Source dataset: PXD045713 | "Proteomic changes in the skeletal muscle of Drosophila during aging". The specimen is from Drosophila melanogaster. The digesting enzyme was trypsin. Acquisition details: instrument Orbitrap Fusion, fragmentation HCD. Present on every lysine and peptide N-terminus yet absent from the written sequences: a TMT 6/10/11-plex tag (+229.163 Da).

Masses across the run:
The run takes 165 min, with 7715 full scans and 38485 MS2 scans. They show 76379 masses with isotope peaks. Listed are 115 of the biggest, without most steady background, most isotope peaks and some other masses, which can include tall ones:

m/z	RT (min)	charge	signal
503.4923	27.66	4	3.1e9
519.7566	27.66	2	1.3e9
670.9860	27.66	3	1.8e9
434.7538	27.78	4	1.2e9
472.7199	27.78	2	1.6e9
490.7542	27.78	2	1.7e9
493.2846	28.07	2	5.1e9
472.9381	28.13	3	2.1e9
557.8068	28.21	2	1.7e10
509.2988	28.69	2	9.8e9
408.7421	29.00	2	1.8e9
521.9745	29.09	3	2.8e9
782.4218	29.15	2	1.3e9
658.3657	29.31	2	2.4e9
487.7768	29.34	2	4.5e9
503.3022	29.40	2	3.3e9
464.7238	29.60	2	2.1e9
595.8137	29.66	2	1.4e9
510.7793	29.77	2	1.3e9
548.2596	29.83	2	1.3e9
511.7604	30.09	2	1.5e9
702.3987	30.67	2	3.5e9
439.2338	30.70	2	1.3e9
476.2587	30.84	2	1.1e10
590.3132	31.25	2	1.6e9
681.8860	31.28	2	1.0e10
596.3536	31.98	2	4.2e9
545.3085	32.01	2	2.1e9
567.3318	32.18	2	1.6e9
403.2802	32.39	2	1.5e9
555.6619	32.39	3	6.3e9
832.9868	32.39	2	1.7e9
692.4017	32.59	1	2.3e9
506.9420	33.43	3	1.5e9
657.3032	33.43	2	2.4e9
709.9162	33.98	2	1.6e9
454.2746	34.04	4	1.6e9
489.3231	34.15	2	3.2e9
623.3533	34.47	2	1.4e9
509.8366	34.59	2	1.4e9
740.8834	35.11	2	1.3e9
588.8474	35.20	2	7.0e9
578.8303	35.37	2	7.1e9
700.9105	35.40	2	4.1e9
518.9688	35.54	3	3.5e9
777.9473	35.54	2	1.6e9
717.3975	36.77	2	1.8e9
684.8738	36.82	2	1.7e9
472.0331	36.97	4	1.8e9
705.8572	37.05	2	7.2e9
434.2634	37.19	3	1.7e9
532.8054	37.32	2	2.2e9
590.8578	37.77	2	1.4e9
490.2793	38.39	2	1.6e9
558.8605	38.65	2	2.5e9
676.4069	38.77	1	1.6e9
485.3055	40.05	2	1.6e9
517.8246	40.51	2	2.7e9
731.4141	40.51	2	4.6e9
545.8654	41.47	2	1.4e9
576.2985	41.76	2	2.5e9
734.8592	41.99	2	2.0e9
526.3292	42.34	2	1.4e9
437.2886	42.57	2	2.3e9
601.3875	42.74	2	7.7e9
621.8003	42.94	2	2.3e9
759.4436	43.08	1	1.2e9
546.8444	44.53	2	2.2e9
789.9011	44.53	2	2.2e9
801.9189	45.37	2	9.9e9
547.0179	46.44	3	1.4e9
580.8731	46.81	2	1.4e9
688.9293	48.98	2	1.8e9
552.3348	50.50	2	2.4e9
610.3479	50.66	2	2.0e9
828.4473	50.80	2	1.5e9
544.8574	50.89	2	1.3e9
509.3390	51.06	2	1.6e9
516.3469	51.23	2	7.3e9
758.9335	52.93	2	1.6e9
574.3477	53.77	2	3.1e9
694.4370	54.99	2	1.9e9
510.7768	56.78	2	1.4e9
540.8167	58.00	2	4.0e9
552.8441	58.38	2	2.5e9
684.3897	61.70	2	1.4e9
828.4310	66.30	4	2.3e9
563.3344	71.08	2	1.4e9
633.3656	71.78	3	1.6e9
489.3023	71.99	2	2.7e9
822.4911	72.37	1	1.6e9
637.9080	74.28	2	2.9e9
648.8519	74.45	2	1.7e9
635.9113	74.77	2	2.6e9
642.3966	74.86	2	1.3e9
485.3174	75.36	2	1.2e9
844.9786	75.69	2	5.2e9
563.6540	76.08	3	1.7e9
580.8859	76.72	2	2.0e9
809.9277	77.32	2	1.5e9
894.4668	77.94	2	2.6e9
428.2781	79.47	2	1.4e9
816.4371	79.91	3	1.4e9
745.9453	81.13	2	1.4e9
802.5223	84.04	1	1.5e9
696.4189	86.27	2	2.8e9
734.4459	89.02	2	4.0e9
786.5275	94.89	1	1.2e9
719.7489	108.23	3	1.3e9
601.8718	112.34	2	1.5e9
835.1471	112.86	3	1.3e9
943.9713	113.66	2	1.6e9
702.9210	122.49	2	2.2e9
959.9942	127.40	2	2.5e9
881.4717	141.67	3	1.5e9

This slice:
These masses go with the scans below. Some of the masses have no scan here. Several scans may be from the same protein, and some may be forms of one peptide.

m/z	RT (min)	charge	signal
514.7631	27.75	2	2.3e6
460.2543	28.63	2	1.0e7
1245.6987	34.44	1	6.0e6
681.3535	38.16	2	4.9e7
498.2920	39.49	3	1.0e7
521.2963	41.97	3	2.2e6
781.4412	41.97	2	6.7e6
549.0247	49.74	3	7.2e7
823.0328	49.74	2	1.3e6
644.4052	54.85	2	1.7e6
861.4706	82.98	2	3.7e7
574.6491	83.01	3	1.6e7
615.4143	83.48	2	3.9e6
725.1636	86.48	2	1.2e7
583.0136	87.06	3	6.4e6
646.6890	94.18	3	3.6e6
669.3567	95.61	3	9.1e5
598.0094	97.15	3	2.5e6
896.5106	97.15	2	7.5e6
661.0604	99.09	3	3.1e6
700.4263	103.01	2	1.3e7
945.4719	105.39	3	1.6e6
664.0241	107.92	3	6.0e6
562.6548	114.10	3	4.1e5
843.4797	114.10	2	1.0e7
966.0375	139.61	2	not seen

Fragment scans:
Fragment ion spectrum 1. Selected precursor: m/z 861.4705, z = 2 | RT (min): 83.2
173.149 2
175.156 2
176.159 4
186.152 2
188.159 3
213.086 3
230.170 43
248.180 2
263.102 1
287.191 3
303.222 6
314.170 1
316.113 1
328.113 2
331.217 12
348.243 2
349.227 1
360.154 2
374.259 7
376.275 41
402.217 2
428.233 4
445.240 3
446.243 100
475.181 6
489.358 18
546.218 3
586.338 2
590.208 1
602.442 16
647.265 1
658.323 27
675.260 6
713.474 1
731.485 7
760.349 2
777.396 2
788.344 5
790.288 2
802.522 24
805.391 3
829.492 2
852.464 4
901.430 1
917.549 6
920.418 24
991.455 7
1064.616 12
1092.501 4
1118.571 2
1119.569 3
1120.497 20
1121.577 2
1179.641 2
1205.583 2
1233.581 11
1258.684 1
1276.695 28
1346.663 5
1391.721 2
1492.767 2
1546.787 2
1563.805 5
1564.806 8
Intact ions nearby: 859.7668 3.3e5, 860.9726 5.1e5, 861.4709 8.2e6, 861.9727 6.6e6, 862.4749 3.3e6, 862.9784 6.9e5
Ion assignments: y1 376.28; y2 489.36; y3 602.44; y4 731.49; y5 802.52; y6 917.55; y7 1064.62; y8 1179.64; y9 1276.70; y10 1391.72; b1 331.22; b2 446.24; b4 658.32; b5 805.39; b6 920.42; b7 991.46; b8 1120.50; b9 1233.58; b10 1346.66; y4-H2O 713.47; y9-H2O 1258.68; b2-H2O 428.23; a1 303.22; a5 777.40; a8 1092.50; a9 1205.58; p-H2O++ 852.46; internal DP 213.09; internal DF 263.10; internal AEL 314.17; internal DAE 316.11; internal DPD 328.11; internal PDF 360.15; internal DPDF 475.18; internal PDFDA 546.22; internal PDFDAE 675.26; intact tag 230.17
Leading candidate: TDPDFDAELIK 0.99

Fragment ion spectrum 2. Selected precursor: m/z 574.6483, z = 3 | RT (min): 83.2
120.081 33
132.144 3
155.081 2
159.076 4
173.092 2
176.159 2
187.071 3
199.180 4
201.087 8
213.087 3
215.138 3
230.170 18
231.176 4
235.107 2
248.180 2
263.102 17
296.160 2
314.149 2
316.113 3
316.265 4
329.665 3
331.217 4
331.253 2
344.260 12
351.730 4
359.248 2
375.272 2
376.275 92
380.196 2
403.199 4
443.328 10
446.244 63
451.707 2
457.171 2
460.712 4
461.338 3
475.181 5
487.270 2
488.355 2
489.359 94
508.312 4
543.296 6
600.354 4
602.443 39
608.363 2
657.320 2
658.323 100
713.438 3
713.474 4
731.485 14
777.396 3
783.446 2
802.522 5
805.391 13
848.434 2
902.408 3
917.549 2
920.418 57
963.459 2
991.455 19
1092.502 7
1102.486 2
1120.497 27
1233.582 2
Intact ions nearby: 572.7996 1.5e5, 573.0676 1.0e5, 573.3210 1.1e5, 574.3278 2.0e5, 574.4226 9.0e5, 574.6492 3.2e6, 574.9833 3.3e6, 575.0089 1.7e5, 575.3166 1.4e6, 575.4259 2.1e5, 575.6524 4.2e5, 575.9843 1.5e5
The same neutral mass as scan 1, in a different charge state and at about the same time. The peaks in common include that scan's b8, b9, y1, y2, y3, y4, y5 and y6.
Ion assignments: y1 376.28; y2 489.36; y3 602.44; y4 731.49; y5 802.52; y6 917.55; b1 331.22; b2 446.24; b3 543.30; b4 658.32; b5 805.39; b6 920.42; b7 991.46; b8 1120.50; b9 1233.58; y1-NH3 359.25; y4-H2O 713.47; b6-H2O 902.41; b8-H2O 1102.49; a5 777.40; a7 963.46; a8 1092.50; internal DA-CO 159.08; internal AE-CO 173.09; internal DA 187.07; internal AE 201.09; internal DP 213.09; internal DF-CO 235.11; internal DF 263.10; internal DAE 316.11; internal DPDF 475.18; imm. F 120.08; intact tag 230.17
Leading candidate: TDPDFDAELIK 0.99

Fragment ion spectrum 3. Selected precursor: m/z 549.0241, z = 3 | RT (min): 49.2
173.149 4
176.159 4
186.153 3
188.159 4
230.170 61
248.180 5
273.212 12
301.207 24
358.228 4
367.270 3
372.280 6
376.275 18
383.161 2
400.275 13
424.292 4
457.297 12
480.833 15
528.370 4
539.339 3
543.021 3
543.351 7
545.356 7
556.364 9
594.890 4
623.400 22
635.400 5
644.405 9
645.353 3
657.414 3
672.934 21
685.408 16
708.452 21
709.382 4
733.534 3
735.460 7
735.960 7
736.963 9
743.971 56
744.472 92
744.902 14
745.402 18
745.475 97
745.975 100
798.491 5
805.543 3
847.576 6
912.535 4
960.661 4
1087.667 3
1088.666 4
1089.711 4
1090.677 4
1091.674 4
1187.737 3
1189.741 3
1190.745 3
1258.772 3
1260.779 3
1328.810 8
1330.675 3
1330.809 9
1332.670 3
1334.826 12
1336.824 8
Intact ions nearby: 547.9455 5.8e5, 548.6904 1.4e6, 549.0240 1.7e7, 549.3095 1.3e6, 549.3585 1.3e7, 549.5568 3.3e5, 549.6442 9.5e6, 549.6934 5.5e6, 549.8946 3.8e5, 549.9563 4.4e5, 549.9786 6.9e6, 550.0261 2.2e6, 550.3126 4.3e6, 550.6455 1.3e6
Ion assignments: y1 376.28; y2 733.53; y2++ 367.27; y3 847.58; y3++ 424.29; y4 960.66; y4++ 480.83; y5 1089.71; y5++ 545.36; y6++ 594.89; y7++ 623.40; y8++ 672.93; b1 301.21; b2 400.28; b3 457.30; b4 556.36; b5 685.41; b6 798.49; b7 912.54; b8++ 635.40; a1 273.21; a2 372.28; a4 528.37; a5 657.41; p-H2O+++ 543.02; p-NH3+++ 543.35; intact tag 230.17
Leading candidate: AVGVELNKK 0.99

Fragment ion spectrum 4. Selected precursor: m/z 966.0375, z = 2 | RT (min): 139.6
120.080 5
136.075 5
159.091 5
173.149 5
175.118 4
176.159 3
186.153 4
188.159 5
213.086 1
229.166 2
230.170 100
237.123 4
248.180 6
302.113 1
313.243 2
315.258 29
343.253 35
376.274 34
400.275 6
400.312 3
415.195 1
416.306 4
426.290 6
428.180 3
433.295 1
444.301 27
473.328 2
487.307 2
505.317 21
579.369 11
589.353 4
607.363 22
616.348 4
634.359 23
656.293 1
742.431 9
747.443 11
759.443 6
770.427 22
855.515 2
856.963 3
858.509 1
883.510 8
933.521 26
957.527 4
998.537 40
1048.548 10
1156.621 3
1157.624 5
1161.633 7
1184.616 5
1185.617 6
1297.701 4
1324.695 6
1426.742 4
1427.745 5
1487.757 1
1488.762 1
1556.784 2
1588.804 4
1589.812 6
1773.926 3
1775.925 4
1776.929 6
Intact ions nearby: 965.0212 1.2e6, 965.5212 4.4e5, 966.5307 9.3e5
Ion assignments: y1 376.27; y2 505.32; y3 634.36; y4 747.44; y5 933.52; y6 1048.55; y7 1161.63; y8 1324.70; y9 1487.76; y10 1588.80; b1 343.25; b2 444.30; b3 607.36; b4 770.43; b5 883.51; b6 998.54; b7 1184.62; b8 1297.70; b9 1426.74; y2-H2O 487.31; y3-H2O 616.35; b2-H2O 426.29; b3-H2O 589.35; a1 315.26; a2 416.31; a3 579.37; a4 742.43; a5 855.52; a7 1156.62; internal DW 302.11; internal LDW 415.20; internal TYY 428.18; imm. Y 136.08; imm. W 159.09; intact tag 230.17; b7 isotope 1185.62; b9 isotope 1427.75; y9 isotope 1488.76; y10 isotope 1589.81
Leading candidate: ITYYLDWIEEK 0.90

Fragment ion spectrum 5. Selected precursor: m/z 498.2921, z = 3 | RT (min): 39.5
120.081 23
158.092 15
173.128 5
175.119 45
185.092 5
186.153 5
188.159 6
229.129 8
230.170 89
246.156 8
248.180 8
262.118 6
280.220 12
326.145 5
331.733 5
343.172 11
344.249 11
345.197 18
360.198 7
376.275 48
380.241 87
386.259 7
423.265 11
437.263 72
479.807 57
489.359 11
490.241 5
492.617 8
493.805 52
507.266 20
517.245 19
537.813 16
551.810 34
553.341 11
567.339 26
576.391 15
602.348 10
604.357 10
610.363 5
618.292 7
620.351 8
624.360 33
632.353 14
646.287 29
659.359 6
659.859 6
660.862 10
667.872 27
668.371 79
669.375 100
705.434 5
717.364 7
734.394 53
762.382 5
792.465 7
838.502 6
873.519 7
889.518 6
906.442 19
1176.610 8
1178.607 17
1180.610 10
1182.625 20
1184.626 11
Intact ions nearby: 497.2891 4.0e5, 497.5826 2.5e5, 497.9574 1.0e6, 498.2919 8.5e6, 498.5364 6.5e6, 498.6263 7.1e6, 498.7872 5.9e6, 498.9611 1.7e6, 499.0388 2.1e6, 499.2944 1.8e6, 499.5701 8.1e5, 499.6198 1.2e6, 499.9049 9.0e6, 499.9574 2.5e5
Ion assignments: y1 175.12; y2 246.16; y3 360.20; y4 507.27; y5 620.35; y6 734.39; y8 906.44; b3++ 380.24; b4 873.52; b4++ 437.26; b5++ 493.81; b6++ 567.34; b7++ 624.36; y1-NH3 158.09; y2-NH3 229.13; y3-NH3 343.17; y4-NH3 490.24; y6-NH3 717.36; p-NH3+++ 492.62; imm. F 120.08; intact tag 230.17
Leading candidate: KGDNIFNAR 0.99

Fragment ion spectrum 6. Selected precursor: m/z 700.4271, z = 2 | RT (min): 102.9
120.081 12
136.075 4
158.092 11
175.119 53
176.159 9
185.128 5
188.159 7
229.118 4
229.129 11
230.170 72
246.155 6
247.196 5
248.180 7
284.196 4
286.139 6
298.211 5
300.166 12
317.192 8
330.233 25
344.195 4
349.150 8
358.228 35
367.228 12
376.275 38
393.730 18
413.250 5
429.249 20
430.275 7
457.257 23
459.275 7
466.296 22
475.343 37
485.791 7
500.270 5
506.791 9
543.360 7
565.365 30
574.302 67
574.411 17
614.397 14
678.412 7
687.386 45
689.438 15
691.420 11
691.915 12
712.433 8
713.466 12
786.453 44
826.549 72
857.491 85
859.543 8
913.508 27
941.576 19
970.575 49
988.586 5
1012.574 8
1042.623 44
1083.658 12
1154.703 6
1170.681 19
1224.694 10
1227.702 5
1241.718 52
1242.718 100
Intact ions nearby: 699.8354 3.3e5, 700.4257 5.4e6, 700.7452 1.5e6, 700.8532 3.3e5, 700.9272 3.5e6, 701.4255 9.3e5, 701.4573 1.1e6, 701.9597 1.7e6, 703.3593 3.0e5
Ion assignments: y1 175.12; y2 246.16; y3 317.19; y4 430.28; y5 543.36; y6 614.40; y7 713.47; y8 826.55; y9 941.58; y10 1042.62; b1 358.23; b2 459.28; b3 574.30; b4 687.39; b5 786.45; b6 857.49; b7 970.58; b8 1083.66; b9 1154.70; y1-NH3 158.09; y2-NH3 229.13; y3-NH3 300.17; y4-NH3 413.25; a1 330.23; p-H2O++ 691.42; p-NH3++ 691.92; internal AL 185.13; internal DL 229.12; internal LVA 284.20; internal ALL 298.21; intact tag 230.17
Leading candidate: QTDLVALLAAR 0.99

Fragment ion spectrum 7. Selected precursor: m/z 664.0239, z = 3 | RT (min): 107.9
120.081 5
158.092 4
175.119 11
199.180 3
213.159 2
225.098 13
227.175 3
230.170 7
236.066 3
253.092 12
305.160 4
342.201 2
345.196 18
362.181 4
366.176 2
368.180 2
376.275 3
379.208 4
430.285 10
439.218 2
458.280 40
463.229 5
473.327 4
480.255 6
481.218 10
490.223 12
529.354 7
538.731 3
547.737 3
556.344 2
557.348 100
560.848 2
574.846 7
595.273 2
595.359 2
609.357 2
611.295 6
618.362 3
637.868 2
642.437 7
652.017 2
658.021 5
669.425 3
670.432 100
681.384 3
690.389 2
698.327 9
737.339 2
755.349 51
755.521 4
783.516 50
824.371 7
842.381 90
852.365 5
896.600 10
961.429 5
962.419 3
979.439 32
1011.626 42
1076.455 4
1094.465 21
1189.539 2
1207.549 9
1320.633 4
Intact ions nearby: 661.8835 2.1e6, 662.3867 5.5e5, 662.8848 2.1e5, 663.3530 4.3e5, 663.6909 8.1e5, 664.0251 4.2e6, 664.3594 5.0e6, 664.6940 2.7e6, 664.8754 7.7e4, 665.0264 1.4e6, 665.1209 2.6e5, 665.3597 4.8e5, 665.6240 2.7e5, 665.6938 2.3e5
Ion assignments: y1 175.12; y3 379.21; y4 480.26; y5 611.30; y6 698.33; y7 755.35; y8 842.38; y9 979.44; y9++ 490.22; y10 1094.47; y10++ 547.74; y11 1207.55; y12 1320.63; b1 345.20; b2 458.28; b3 557.35; b4 670.43; b5 783.52; b6 896.60; b7 1011.63; b8++ 574.85; b9++ 618.36; b11++ 690.39; y1-NH3 158.09; y2-NH3 305.16; y3-NH3 362.18; y4-NH3 463.23; y7-H2O 737.34; y8-H2O 824.37; y9-H2O 961.43; y9-NH3 962.42; y9-H2O++ 481.22; y10-H2O 1076.46; y10-H2O++ 538.73; y11-H2O 1189.54; y11-H2O++ 595.27; b9-H2O++ 609.36; b10-H2O++ 637.87; b11-H2O++ 681.38; a2 430.29; a3 529.35; a4 642.44; a5 755.52; p-H2O+++ 658.02; internal IL-CO 199.18; internal IV 213.16; internal HS 225.10; internal IL 227.18; internal DH 253.09; internal LLD 342.20; internal LDH 366.18; imm. F 120.08; intact tag 230.17
Leading candidate: DIVILLDHSGSMTGFR 0.99

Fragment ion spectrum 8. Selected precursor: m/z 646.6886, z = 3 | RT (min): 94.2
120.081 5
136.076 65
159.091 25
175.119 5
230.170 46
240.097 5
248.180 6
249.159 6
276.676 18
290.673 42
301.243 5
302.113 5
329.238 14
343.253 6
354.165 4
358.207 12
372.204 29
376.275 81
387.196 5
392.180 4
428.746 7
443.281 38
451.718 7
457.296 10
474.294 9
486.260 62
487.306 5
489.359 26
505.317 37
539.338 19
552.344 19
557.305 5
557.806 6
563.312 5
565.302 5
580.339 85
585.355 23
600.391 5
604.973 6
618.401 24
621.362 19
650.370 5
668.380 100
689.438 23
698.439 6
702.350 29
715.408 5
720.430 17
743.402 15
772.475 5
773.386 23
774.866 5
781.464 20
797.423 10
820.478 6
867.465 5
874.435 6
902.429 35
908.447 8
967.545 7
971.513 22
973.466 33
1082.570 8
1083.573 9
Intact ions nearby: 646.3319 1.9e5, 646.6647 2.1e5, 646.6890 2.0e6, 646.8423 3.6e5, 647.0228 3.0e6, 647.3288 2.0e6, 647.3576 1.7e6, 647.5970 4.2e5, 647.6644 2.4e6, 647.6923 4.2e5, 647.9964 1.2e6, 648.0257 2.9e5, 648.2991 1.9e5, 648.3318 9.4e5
Ion assignments: y1 376.28; y2 505.32; y3 668.38; y4 781.46; y5 967.55; y6 1082.57; b1 329.24; b2 443.28; b3 580.34; b3++ 290.67; b4 743.40; b4++ 372.20; b5++ 428.75; b6 971.51; b6++ 486.26; y2-H2O 487.31; y3-H2O 650.37; b3-NH3 563.31; b10-NH3++ 773.39; a1 301.24; a3 552.34; a4 715.41; internal DW 302.11; internal YID 392.18; imm. Y 136.08; imm. W 159.09; intact tag 230.17; y6 isotope 1083.57
Leading candidate: VNHYIDWIYEK 0.99

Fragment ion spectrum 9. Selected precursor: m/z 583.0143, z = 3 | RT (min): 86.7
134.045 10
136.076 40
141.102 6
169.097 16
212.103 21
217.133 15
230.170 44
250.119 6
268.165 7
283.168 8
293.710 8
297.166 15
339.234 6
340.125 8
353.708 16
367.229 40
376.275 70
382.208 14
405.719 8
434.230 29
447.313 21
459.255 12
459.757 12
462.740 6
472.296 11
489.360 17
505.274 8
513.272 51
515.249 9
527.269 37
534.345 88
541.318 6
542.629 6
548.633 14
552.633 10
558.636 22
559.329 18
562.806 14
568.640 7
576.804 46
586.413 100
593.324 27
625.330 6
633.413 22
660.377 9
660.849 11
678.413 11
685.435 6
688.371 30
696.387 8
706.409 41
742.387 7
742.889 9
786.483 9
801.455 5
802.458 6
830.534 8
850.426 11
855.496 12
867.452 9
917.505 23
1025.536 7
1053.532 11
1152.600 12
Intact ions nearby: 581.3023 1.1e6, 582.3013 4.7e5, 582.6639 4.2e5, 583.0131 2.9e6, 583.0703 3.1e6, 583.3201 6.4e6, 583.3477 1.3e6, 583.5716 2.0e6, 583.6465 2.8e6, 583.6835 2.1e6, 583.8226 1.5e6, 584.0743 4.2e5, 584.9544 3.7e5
Ion assignments: y1 376.28; y2 489.36; y3 586.41; y3++ 293.71; y5 830.53; b1 367.23; b3 593.32; b3++ 297.17; b4 706.41; b4++ 353.71; b6 917.51; b6++ 459.26; a1 339.23; a4 678.41; intact tag 230.17; b6++ isotope 459.76
Leading candidate: HPELPNPFPLK 0.99

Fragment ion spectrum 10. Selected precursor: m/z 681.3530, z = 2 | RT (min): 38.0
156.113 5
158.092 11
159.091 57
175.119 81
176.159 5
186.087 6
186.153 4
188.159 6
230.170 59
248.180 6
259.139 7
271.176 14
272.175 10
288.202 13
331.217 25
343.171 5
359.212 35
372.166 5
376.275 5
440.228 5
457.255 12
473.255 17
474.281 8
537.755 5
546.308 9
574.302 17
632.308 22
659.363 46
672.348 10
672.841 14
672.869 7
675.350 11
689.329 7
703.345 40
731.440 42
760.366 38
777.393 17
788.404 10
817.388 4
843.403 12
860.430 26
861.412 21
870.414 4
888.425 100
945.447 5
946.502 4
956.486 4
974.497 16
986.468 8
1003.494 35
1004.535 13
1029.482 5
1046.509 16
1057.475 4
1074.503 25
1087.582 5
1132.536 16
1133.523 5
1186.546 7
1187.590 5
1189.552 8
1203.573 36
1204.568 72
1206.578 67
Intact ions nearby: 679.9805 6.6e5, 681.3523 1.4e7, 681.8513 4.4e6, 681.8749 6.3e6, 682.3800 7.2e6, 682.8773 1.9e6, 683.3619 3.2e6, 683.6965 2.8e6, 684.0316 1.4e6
Ion assignments: y1 175.12; y2 288.20; y3 474.28; y5 659.36; y6 788.40; y8 1003.49; b1 359.21; b2 473.26; b3 574.30; b4 703.35; b5 760.37; b6 888.43; b7 1074.50; b8 1187.59; y1-NH3 158.09; y2-NH3 271.18; y3-NH3 457.26; y8-NH3 986.47; b6-H2O 870.41; b7-NH3 1057.48; a1 331.22; a3 546.31; a4 675.35; a6 860.43; a7 1046.51; p-H2O++ 672.35; p-NH3++ 672.84; internal GQ 186.09; internal GQW 372.17; imm. W 159.09; intact tag 230.17
Leading candidate: ENTEGQWIR 0.99

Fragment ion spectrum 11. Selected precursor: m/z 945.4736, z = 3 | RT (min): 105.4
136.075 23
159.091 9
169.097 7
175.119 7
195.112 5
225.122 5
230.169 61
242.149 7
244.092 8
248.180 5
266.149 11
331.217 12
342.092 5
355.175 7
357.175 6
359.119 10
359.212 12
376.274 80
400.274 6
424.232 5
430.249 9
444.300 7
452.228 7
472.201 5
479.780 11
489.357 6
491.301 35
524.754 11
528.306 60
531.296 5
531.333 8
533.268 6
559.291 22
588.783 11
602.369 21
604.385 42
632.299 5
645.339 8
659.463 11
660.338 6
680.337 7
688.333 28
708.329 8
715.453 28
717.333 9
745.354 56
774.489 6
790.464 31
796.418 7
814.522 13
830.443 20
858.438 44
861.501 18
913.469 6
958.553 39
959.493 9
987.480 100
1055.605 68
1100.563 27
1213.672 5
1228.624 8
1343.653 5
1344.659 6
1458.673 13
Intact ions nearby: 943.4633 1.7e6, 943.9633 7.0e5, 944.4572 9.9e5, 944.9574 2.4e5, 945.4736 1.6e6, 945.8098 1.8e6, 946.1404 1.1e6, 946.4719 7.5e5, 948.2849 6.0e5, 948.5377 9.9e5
Ion assignments: y1 376.27; y2 491.30; y3 604.39; y4 790.46; y5 861.50; y6 958.55; y6++ 479.78; y7 1055.61; y7++ 528.31; y9 1213.67; b1 359.21; b2 430.25; b3 559.29; b4 688.33; b5 745.35; b6 858.44; b7 987.48; b8 1100.56; b9 1228.62; b10 1343.65; b11 1458.67; a1 331.22; a3 531.30; a4 660.34; a6 830.44; internal PA 169.10; internal PP 195.11; internal LQ 242.15; internal QD 244.09; internal PPA 266.15; internal PAW 355.18; internal LQD 357.18; internal QDD 359.12; internal PPAW 452.23; internal LQDD 472.20; internal PPAWLD 680.34; imm. Y 136.08; imm. W 159.09; intact tag 230.17; b10 isotope 1344.66
Leading candidate: EAEEGLELQDDYGTPPAWLDK 0.99

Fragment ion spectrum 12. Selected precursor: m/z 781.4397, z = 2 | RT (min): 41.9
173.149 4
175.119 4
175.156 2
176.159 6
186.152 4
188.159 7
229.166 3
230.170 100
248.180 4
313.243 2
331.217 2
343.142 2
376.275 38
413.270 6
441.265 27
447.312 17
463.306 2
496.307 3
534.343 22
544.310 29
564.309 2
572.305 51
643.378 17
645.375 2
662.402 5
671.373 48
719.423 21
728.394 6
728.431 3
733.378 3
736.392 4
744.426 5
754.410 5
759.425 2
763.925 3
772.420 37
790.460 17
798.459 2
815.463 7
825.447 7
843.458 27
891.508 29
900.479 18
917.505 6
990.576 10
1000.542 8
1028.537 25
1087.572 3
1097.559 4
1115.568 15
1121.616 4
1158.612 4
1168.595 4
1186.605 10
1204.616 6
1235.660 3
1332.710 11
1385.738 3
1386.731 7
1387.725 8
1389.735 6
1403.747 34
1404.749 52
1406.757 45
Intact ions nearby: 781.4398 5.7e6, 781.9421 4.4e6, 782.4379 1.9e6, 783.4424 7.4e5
Ion assignments: y1 376.28; y2 447.31; y3 534.34; y4 662.40; y5 719.42; y6 790.46; y7 891.51; y8 990.58; y9 1121.62; y10 1235.66; b2 441.27; b3 572.31; b4 671.37; b5 772.42; b6 843.46; b7 900.48; b8 1028.54; b9 1115.57; b10 1186.61; y4-NH3 645.38; b5-H2O 754.41; b6-H2O 825.45; b9-H2O 1097.56; b10-H2O 1168.60; a2 413.27; a3 544.31; a4 643.38; a5 744.43; a6 815.46; a8 1000.54; a9 1087.57; a10 1158.61; intact tag 230.17
Leading candidate: PNMVTAGQSAK 0.90

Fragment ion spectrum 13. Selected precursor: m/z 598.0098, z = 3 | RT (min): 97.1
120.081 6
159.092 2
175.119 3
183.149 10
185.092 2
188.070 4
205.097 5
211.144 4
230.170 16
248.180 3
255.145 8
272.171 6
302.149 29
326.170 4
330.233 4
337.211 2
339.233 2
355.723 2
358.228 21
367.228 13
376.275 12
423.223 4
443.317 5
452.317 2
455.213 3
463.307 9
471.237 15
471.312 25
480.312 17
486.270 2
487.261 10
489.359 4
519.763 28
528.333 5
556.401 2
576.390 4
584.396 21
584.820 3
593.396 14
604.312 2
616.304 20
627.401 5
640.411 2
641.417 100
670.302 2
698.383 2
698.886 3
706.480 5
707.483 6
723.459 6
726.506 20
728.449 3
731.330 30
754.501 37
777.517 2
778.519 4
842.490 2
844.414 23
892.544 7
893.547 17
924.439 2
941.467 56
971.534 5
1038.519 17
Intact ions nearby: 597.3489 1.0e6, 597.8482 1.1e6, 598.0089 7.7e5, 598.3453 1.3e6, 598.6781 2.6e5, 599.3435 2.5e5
Ion assignments: y1 175.12; y2 272.17; y4 487.26; y5 616.30; y6 731.33; y7 844.41; y8 941.47; y8++ 471.24; y9 1038.52; y9++ 519.76; b1 358.23; b2 471.31; b3 584.40; b4 641.42; b5 754.50; y2-NH3 255.15; y8-NH3 924.44; a1 330.23; a2 443.32; a3 556.40; a5 726.51; internal LP-CO 183.15; internal LP 211.14; internal PLD 326.17; internal PPLD 423.22; internal PLDE 455.21; internal PLDESQ 670.30; intact tag 230.17
Leading candidate: QLLGLPPLDESQPR 0.99

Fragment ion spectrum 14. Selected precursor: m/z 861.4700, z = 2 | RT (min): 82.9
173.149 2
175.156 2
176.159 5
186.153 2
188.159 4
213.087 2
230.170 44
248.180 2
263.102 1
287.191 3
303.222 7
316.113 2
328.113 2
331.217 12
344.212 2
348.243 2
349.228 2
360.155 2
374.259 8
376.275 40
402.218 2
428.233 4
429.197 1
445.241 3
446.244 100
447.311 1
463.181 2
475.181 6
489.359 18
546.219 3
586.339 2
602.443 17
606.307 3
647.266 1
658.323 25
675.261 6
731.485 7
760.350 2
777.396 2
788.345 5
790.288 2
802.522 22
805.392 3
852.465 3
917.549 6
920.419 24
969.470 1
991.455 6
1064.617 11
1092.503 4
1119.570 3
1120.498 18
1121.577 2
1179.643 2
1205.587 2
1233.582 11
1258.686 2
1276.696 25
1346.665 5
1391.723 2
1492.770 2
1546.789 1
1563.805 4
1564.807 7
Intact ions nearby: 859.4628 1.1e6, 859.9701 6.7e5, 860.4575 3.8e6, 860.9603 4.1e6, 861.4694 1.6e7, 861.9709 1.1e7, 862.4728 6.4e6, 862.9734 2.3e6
Same precursor as scan 1 and at about the same time. The peaks in common include scan 1's y3, y4, y5, y6, y7, y8, y9 and y10.
Ion assignments: y1 376.28; y2 489.36; y3 602.44; y4 731.49; y5 802.52; y6 917.55; y7 1064.62; y8 1179.64; y9 1276.70; y10 1391.72; b1 331.22; b2 446.24; b4 658.32; b5 805.39; b6 920.42; b7 991.46; b8 1120.50; b9 1233.58; b10 1346.67; y9-H2O 1258.69; b2-H2O 428.23; a1 303.22; a5 777.40; a8 1092.50; a9 1205.59; p-H2O++ 852.47; internal DP 213.09; internal DF 263.10; internal DAE 316.11; internal DPD 328.11; internal PDF 360.16; internal DAEL 429.20; internal FDAE 463.18; internal DPDF 475.18; internal PDFDA 546.22; internal PDFDAE 675.26; intact tag 230.17
Leading candidate: TDPDFDAELIK 0.99

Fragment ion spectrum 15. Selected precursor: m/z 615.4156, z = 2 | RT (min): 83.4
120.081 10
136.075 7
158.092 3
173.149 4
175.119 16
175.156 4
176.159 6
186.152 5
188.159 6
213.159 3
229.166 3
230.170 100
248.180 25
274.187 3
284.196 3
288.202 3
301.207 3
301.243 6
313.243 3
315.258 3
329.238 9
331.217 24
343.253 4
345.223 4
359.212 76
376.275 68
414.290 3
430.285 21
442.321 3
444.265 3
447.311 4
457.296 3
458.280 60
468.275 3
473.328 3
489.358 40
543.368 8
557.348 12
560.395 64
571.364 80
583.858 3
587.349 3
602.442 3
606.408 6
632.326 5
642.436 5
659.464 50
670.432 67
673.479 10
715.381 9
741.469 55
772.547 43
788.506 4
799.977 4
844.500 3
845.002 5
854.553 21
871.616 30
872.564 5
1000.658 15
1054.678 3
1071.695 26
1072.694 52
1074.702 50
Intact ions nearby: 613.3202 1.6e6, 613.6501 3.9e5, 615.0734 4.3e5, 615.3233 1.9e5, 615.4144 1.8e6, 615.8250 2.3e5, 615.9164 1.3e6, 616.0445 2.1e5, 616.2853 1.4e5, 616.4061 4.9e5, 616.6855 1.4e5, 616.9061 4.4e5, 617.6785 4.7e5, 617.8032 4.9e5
Ion assignments: y1 376.28; y2 489.36; y3 560.40; y4 659.46; y5 772.55; y6 871.62; b1 359.21; b2 458.28; b3 571.36; b4 670.43; b5 741.47; b6 854.55; y4-NH3 642.44; a1 331.22; a2 430.29; a3 543.37; p-H2O++ 606.41; internal VL 213.16; internal LVA 284.20; intact tag 230.17
Leading candidate: EVLVALK 0.90

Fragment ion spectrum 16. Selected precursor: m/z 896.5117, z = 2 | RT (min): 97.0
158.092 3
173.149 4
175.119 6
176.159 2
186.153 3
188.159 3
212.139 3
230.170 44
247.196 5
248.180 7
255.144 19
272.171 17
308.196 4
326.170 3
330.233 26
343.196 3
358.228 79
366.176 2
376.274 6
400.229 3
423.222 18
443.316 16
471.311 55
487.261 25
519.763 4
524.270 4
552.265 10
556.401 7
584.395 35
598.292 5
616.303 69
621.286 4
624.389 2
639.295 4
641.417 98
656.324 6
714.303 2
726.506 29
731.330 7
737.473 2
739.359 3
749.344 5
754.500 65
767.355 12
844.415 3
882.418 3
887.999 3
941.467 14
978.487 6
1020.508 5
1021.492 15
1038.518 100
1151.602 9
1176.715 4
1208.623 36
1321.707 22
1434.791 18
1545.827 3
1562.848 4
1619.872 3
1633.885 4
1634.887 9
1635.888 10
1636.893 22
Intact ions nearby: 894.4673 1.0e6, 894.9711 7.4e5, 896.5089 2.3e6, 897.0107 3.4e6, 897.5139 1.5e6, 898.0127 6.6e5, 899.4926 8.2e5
The same neutral mass as scan 13, at another charge and at about the same time. Shared peaks include that scan's y2, y4, y5, y6, y7, y8, y9 and y9++.
Ion assignments: y1 175.12; y2 272.17; y3 400.23; y4 487.26; y5 616.30; y6 731.33; y7 844.42; y8 941.47; y9 1038.52; y9++ 519.76; y10 1151.60; y11 1208.62; y12 1321.71; y13 1434.79; b1 358.23; b2 471.31; b3 584.40; b4 641.42; b5 754.50; b9 1176.72; y1-NH3 158.09; y2-NH3 255.14; y5-H2O 598.29; y6-NH3 714.30; y9-H2O 1020.51; y9-NH3 1021.49; b4-NH3 624.39; b5-NH3 737.47; a1 330.23; a2 443.32; a3 556.40; a5 726.51; p-NH3++ 888.00; internal LPP 308.20; internal PLD 326.17; internal PPLD 423.22; internal PPLDE 552.27; internal PPLDES 639.30; intact tag 230.17
Leading candidate: QLLGLPPLDESQPR 0.99

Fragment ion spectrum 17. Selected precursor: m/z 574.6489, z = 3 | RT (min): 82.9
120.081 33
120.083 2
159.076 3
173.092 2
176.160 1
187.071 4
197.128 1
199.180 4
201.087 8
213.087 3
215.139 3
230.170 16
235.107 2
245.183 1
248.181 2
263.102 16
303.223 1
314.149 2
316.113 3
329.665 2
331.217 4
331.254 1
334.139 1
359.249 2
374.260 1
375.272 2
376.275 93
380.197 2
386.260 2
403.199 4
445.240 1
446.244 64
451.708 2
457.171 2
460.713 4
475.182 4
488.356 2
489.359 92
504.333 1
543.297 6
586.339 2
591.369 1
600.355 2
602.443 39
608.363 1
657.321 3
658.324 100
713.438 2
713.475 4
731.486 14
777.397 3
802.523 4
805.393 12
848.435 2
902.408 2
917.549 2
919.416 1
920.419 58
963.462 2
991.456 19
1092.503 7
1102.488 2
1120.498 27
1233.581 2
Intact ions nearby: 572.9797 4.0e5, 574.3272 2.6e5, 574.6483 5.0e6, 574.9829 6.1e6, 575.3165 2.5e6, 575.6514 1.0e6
Same neutral mass as scan 14, at another charge and at about the same time. Recurring here: that scan's b8, b9, y1, y2, y3, y4, y5 and y6.
Ion assignments: y1 376.28; y2 489.36; y2++ 245.18; y3 602.44; y4 731.49; y5 802.52; y6 917.55; b1 331.22; b2 446.24; b3 543.30; b4 658.32; b5 805.39; b6 920.42; b7 991.46; b8 1120.50; b9 1233.58; y1-NH3 359.25; y4-H2O 713.48; b6-H2O 902.41; b8-H2O 1102.49; a1 303.22; a5 777.40; a7 963.46; a8 1092.50; internal DA-CO 159.08; internal AE-CO 173.09; internal DA 187.07; internal AE 201.09; internal DP 213.09; internal DF-CO 235.11; internal DF 263.10; internal DAE 316.11; internal FDA 334.14; internal DPDF 475.18; imm. F 120.08; intact tag 230.17
Leading candidate: TDPDFDAELIK 0.99

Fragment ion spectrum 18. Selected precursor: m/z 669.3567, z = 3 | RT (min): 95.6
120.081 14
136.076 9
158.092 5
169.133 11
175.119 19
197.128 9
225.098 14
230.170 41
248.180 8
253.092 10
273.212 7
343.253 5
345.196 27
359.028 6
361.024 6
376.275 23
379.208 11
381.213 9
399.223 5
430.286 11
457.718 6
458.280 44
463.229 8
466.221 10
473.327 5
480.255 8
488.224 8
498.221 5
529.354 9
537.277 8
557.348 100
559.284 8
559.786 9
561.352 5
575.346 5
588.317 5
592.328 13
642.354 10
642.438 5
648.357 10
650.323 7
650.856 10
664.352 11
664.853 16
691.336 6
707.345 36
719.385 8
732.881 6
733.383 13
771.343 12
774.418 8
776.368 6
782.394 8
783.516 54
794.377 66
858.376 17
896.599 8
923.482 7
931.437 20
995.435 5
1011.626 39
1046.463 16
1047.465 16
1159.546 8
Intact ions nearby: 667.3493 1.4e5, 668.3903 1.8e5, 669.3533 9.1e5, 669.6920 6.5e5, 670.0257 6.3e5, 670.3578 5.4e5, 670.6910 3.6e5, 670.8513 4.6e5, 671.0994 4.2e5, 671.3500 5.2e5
Compared with scan 7, this peptide measures about 16.00 Da heavier. Shared peaks include scan 7's b2, b3, b5, b6, b7, y1, y3 and y4. Moved by the same mass, divided by the ion's charge: that scan's y7 to 771.34, y8 to 858.38, y9 to 995.44, y9++ to 498.22.
Ion assignments: y1 175.12; y3 379.21; y4 480.26; y7 771.34; y8 858.38; y9 995.44; y9++ 498.22; b1 345.20; b2 458.28; b3 557.35; b5 783.52; b6 896.60; b7 1011.63; y1-NH3 158.09; y4-NH3 463.23; y6-CH4SO 650.32; y7-CH4SO 707.35; y8-CH4SO 794.38; y9-CH4SO 931.44; y9-CH4SO++ 466.22; y10-CH4SO 1046.46; y11-CH4SO 1159.55; a2 430.29; a3 529.35; internal HS 225.10; internal DH 253.09; imm. F 120.08; intact tag 230.17; y10-CH4SO isotope 1047.47
Leading candidate: DIVILLDHSGSM(+15.99)TGFR 0.99

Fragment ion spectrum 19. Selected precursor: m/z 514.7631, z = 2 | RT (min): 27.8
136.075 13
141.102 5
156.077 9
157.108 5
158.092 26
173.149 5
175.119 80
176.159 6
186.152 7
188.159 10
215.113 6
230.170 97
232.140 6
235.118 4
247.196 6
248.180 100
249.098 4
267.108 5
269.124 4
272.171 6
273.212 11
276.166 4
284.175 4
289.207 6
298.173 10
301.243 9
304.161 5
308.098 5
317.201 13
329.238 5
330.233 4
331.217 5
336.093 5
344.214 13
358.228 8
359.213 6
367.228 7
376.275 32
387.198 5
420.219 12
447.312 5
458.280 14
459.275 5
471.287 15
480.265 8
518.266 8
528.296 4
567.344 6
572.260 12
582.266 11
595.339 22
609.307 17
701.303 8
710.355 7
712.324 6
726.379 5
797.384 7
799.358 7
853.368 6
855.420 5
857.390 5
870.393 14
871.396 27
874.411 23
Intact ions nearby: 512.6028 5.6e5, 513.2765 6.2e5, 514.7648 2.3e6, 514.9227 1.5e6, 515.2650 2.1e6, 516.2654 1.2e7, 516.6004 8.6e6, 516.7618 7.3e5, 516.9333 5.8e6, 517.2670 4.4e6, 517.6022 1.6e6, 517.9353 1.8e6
Ion assignments: y1 175.12; y2 232.14; y4 420.22; y6 712.32; b1 317.20; b2 480.27; b3 609.31; b4 710.36; b5 797.38; y1-H2O 157.11; y1-NH3 158.09; y2-NH3 215.11; a1 289.21; imm. Y 136.08; intact tag 230.17
Leading candidate: SYETSGR 0.98

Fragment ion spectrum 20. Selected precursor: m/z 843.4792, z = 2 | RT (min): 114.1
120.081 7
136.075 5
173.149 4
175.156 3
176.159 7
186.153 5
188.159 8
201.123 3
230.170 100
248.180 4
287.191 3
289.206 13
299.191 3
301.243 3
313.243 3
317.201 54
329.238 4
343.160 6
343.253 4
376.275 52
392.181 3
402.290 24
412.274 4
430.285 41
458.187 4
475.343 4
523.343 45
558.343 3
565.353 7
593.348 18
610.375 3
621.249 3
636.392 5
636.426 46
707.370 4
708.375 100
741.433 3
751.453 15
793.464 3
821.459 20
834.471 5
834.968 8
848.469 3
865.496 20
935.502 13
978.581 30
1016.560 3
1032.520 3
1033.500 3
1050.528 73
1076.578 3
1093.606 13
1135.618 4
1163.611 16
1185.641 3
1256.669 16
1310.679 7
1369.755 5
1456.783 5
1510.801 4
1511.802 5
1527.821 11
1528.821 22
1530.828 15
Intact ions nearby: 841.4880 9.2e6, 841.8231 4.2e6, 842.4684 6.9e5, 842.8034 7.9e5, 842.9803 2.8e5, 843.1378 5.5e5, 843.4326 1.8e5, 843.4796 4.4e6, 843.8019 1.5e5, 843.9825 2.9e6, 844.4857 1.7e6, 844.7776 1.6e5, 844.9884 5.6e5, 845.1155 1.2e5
Ion assignments: y1 376.28; y2 523.34; y3 636.43; y4 751.45; y5 865.50; y6 978.58; y7 1093.61; y8 1256.67; y9 1369.76; b1 317.20; b2 430.29; b3 593.35; b4 708.38; b5 821.46; b6 935.50; b7 1050.53; b8 1163.61; b9 1310.68; y5-NH3 848.47; y7-NH3 1076.58; b2-H2O 412.27; b7-H2O 1032.52; b7-NH3 1033.50; a1 289.21; a2 402.29; a3 565.35; a5 793.46; a8 1135.62; p-H2O++ 834.47; p-NH3++ 834.97; internal DLN 343.16; internal IYD 392.18; internal DLND 458.19; imm. F 120.08; imm. Y 136.08; intact tag 230.17
Leading candidate: SIYDLNDIFK 0.99

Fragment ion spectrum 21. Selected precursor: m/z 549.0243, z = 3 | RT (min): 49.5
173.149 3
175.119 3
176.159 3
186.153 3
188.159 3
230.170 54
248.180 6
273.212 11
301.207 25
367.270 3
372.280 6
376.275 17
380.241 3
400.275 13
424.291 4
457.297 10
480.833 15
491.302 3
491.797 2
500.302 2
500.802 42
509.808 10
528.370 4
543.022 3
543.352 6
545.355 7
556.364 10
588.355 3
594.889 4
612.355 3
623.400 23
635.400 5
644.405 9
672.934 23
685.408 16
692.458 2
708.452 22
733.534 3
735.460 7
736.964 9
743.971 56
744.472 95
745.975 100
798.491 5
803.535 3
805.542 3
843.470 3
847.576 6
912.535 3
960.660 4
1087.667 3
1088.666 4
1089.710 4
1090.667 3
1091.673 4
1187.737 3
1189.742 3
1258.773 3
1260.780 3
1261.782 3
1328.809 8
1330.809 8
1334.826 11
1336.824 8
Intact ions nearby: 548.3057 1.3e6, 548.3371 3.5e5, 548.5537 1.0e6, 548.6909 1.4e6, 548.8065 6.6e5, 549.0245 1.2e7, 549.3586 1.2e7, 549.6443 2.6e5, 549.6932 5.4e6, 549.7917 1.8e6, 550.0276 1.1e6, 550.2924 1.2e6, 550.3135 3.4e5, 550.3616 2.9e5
The same precursor as scan 3 and at about the same time. Recurring here: that scan's y3++, y4, y4++, y5, y5++, y6++, y7++ and y8++.
Ion assignments: y1 376.28; y2 733.53; y2++ 367.27; y3 847.58; y3++ 424.29; y4 960.66; y4++ 480.83; y5 1089.71; y5++ 545.36; y6++ 594.89; y7++ 623.40; y8++ 672.93; b1 301.21; b2 400.28; b3 457.30; b4 556.36; b5 685.41; b6 798.49; b7 912.54; b8++ 635.40; a1 273.21; a2 372.28; a4 528.37; p-H2O+++ 543.02; p-NH3+++ 543.35; intact tag 230.17
Leading candidate: AVGVELNKK 0.99

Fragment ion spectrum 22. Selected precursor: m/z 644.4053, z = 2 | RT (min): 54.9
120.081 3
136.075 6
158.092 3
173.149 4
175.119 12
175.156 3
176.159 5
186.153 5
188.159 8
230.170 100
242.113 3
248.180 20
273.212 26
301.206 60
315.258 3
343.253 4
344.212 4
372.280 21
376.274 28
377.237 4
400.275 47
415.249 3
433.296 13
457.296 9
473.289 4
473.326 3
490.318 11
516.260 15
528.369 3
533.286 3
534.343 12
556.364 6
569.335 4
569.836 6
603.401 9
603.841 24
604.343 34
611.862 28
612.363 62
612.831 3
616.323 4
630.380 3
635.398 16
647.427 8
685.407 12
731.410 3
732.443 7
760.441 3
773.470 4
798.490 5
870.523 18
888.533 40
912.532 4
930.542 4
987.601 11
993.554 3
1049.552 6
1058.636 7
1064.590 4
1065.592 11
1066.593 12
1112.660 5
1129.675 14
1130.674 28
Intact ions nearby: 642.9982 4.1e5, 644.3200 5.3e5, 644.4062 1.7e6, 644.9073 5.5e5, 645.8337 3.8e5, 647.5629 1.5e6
Against scan 3, the neutral mass is about 357.25 Da lighter. The peaks in common include that scan's b1, b2, b3, b4, b5, b6, b7 and y1. Shifted by that mass: scan 3's y3 to 490.32 (y2 here), y4 to 603.40 (y3 here), y5 to 732.44 (y4 here).
Ion assignments: y1 376.27; y2 490.32; y3 603.40; y4 732.44; y6 888.53; y7 987.60; b1 301.21; b2 400.28; b3 457.30; b4 556.36; b5 685.41; b6 798.49; b7 912.53; y2-NH3 473.29; y6-H2O 870.52; a1 273.21; a2 372.28; a4 528.37; p-H2O++ 635.40; intact tag 230.17
Leading candidate: AVGVELNK 0.99

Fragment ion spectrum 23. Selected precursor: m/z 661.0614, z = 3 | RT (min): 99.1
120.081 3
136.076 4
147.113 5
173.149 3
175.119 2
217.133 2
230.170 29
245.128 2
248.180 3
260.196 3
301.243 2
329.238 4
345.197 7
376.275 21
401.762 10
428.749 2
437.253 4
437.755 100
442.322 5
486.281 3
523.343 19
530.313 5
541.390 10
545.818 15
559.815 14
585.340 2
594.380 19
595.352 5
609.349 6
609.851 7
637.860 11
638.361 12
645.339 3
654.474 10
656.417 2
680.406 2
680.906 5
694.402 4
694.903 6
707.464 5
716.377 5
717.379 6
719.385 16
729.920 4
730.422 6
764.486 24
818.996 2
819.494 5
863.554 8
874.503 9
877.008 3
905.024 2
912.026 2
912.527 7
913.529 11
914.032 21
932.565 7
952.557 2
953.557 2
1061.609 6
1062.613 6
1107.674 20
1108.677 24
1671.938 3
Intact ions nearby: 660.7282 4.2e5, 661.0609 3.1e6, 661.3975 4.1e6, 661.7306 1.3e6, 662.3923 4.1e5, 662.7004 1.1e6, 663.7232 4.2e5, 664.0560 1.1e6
Ion assignments: y1 376.28; y2 523.34; y3 594.38; y4 707.46; y5 764.49; y6 863.55; y8 1107.67; y11++ 819.00; b1 345.20; b4 874.50; b4++ 437.76; b5++ 486.28; b6++ 559.82; b7++ 609.35; b8++ 637.86; b9++ 694.40; b10++ 729.92; b4-H2O++ 428.75; internal PF-CO 217.13; internal PF 245.13; internal GKD 530.31; internal PFVGLA 585.34; imm. F 120.08; intact tag 230.17; b7++ isotope 609.85; b8++ isotope 638.36; b9++ isotope 694.90; b10++ isotope 730.42; y8 isotope 1108.68
Leading candidate: DGKDPFVGLAFK 0.99

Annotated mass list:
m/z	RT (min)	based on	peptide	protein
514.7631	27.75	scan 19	SYETSGR	teq
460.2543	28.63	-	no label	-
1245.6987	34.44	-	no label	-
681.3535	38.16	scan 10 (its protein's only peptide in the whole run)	ENTEGQWIR	Sec13 (rests on one peptide)
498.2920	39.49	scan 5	KGDNIFNAR	mEFG1
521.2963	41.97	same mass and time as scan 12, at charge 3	PNMVTAGQSAK	-
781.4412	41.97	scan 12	PNMVTAGQSAK	-
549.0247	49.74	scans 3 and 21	AVGVELNKK	GstD1
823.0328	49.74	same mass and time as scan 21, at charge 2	AVGVELNKK	GstD1
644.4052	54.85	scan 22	AVGVELNK	GstD1
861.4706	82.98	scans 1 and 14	TDPDFDAELIK	teq
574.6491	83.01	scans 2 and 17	TDPDFDAELIK	teq
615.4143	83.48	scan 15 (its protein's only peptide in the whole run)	EVLVALK	Vostok (rests on one peptide)
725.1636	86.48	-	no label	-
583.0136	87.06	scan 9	HPELPNPFPLK	teq
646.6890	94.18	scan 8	VNHYIDWIYEK	teq
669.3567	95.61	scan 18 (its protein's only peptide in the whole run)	DIVILLDHSGSM(+15.99)TGFR	Ca-Ma2d (rests on one peptide)
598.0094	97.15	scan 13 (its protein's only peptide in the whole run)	QLLGLPPLDESQPR	mRpS2 (rests on one peptide)
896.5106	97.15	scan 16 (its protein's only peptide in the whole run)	QLLGLPPLDESQPR	mRpS2 (rests on one peptide)
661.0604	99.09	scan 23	DGKDPFVGLAFK	mEFG1
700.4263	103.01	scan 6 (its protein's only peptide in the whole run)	QTDLVALLAAR	SD08037p (Q960C1) (rests on one peptide)
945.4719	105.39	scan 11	EAEEGLELQDDYGTPPAWLDK	Syx16
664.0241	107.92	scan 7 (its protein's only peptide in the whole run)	DIVILLDHSGSMTGFR	Ca-Ma2d (rests on one peptide)
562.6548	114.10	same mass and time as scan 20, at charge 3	SIYDLNDIFK	Syx16
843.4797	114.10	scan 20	SIYDLNDIFK	Syx16
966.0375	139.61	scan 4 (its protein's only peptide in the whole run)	ITYYLDWIEEK	MIP22185p (D5SHQ0) (rests on one peptide)

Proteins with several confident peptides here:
- Scans 1, 2, 8, 9, 14, 17 and 19: 4 peptides of Tequila, isoform G (teq, Q9VSU2). These scans cover residues 1552-1558, 2020-2030, 2143-2153 and 2774-2784 of its 2792 residues.
- Scans 3, 21 and 22: 2 peptides of Glutathione S-transferase D1 (GstD1, P20432). These scans cover residues 22-30 of its 209 residues.
- Scans 5 and 23: 2 peptides of Elongation factor G, mitochondrial (mEFG1, Q9VM33). These scans cover residues 342-353 and 374-382 of its 745 residues.
- Scans 11 and 20: 2 peptides of GH10149p (Syx16, Q86P91). These scans cover residues 65-85 and 297-306 of its 375 residues.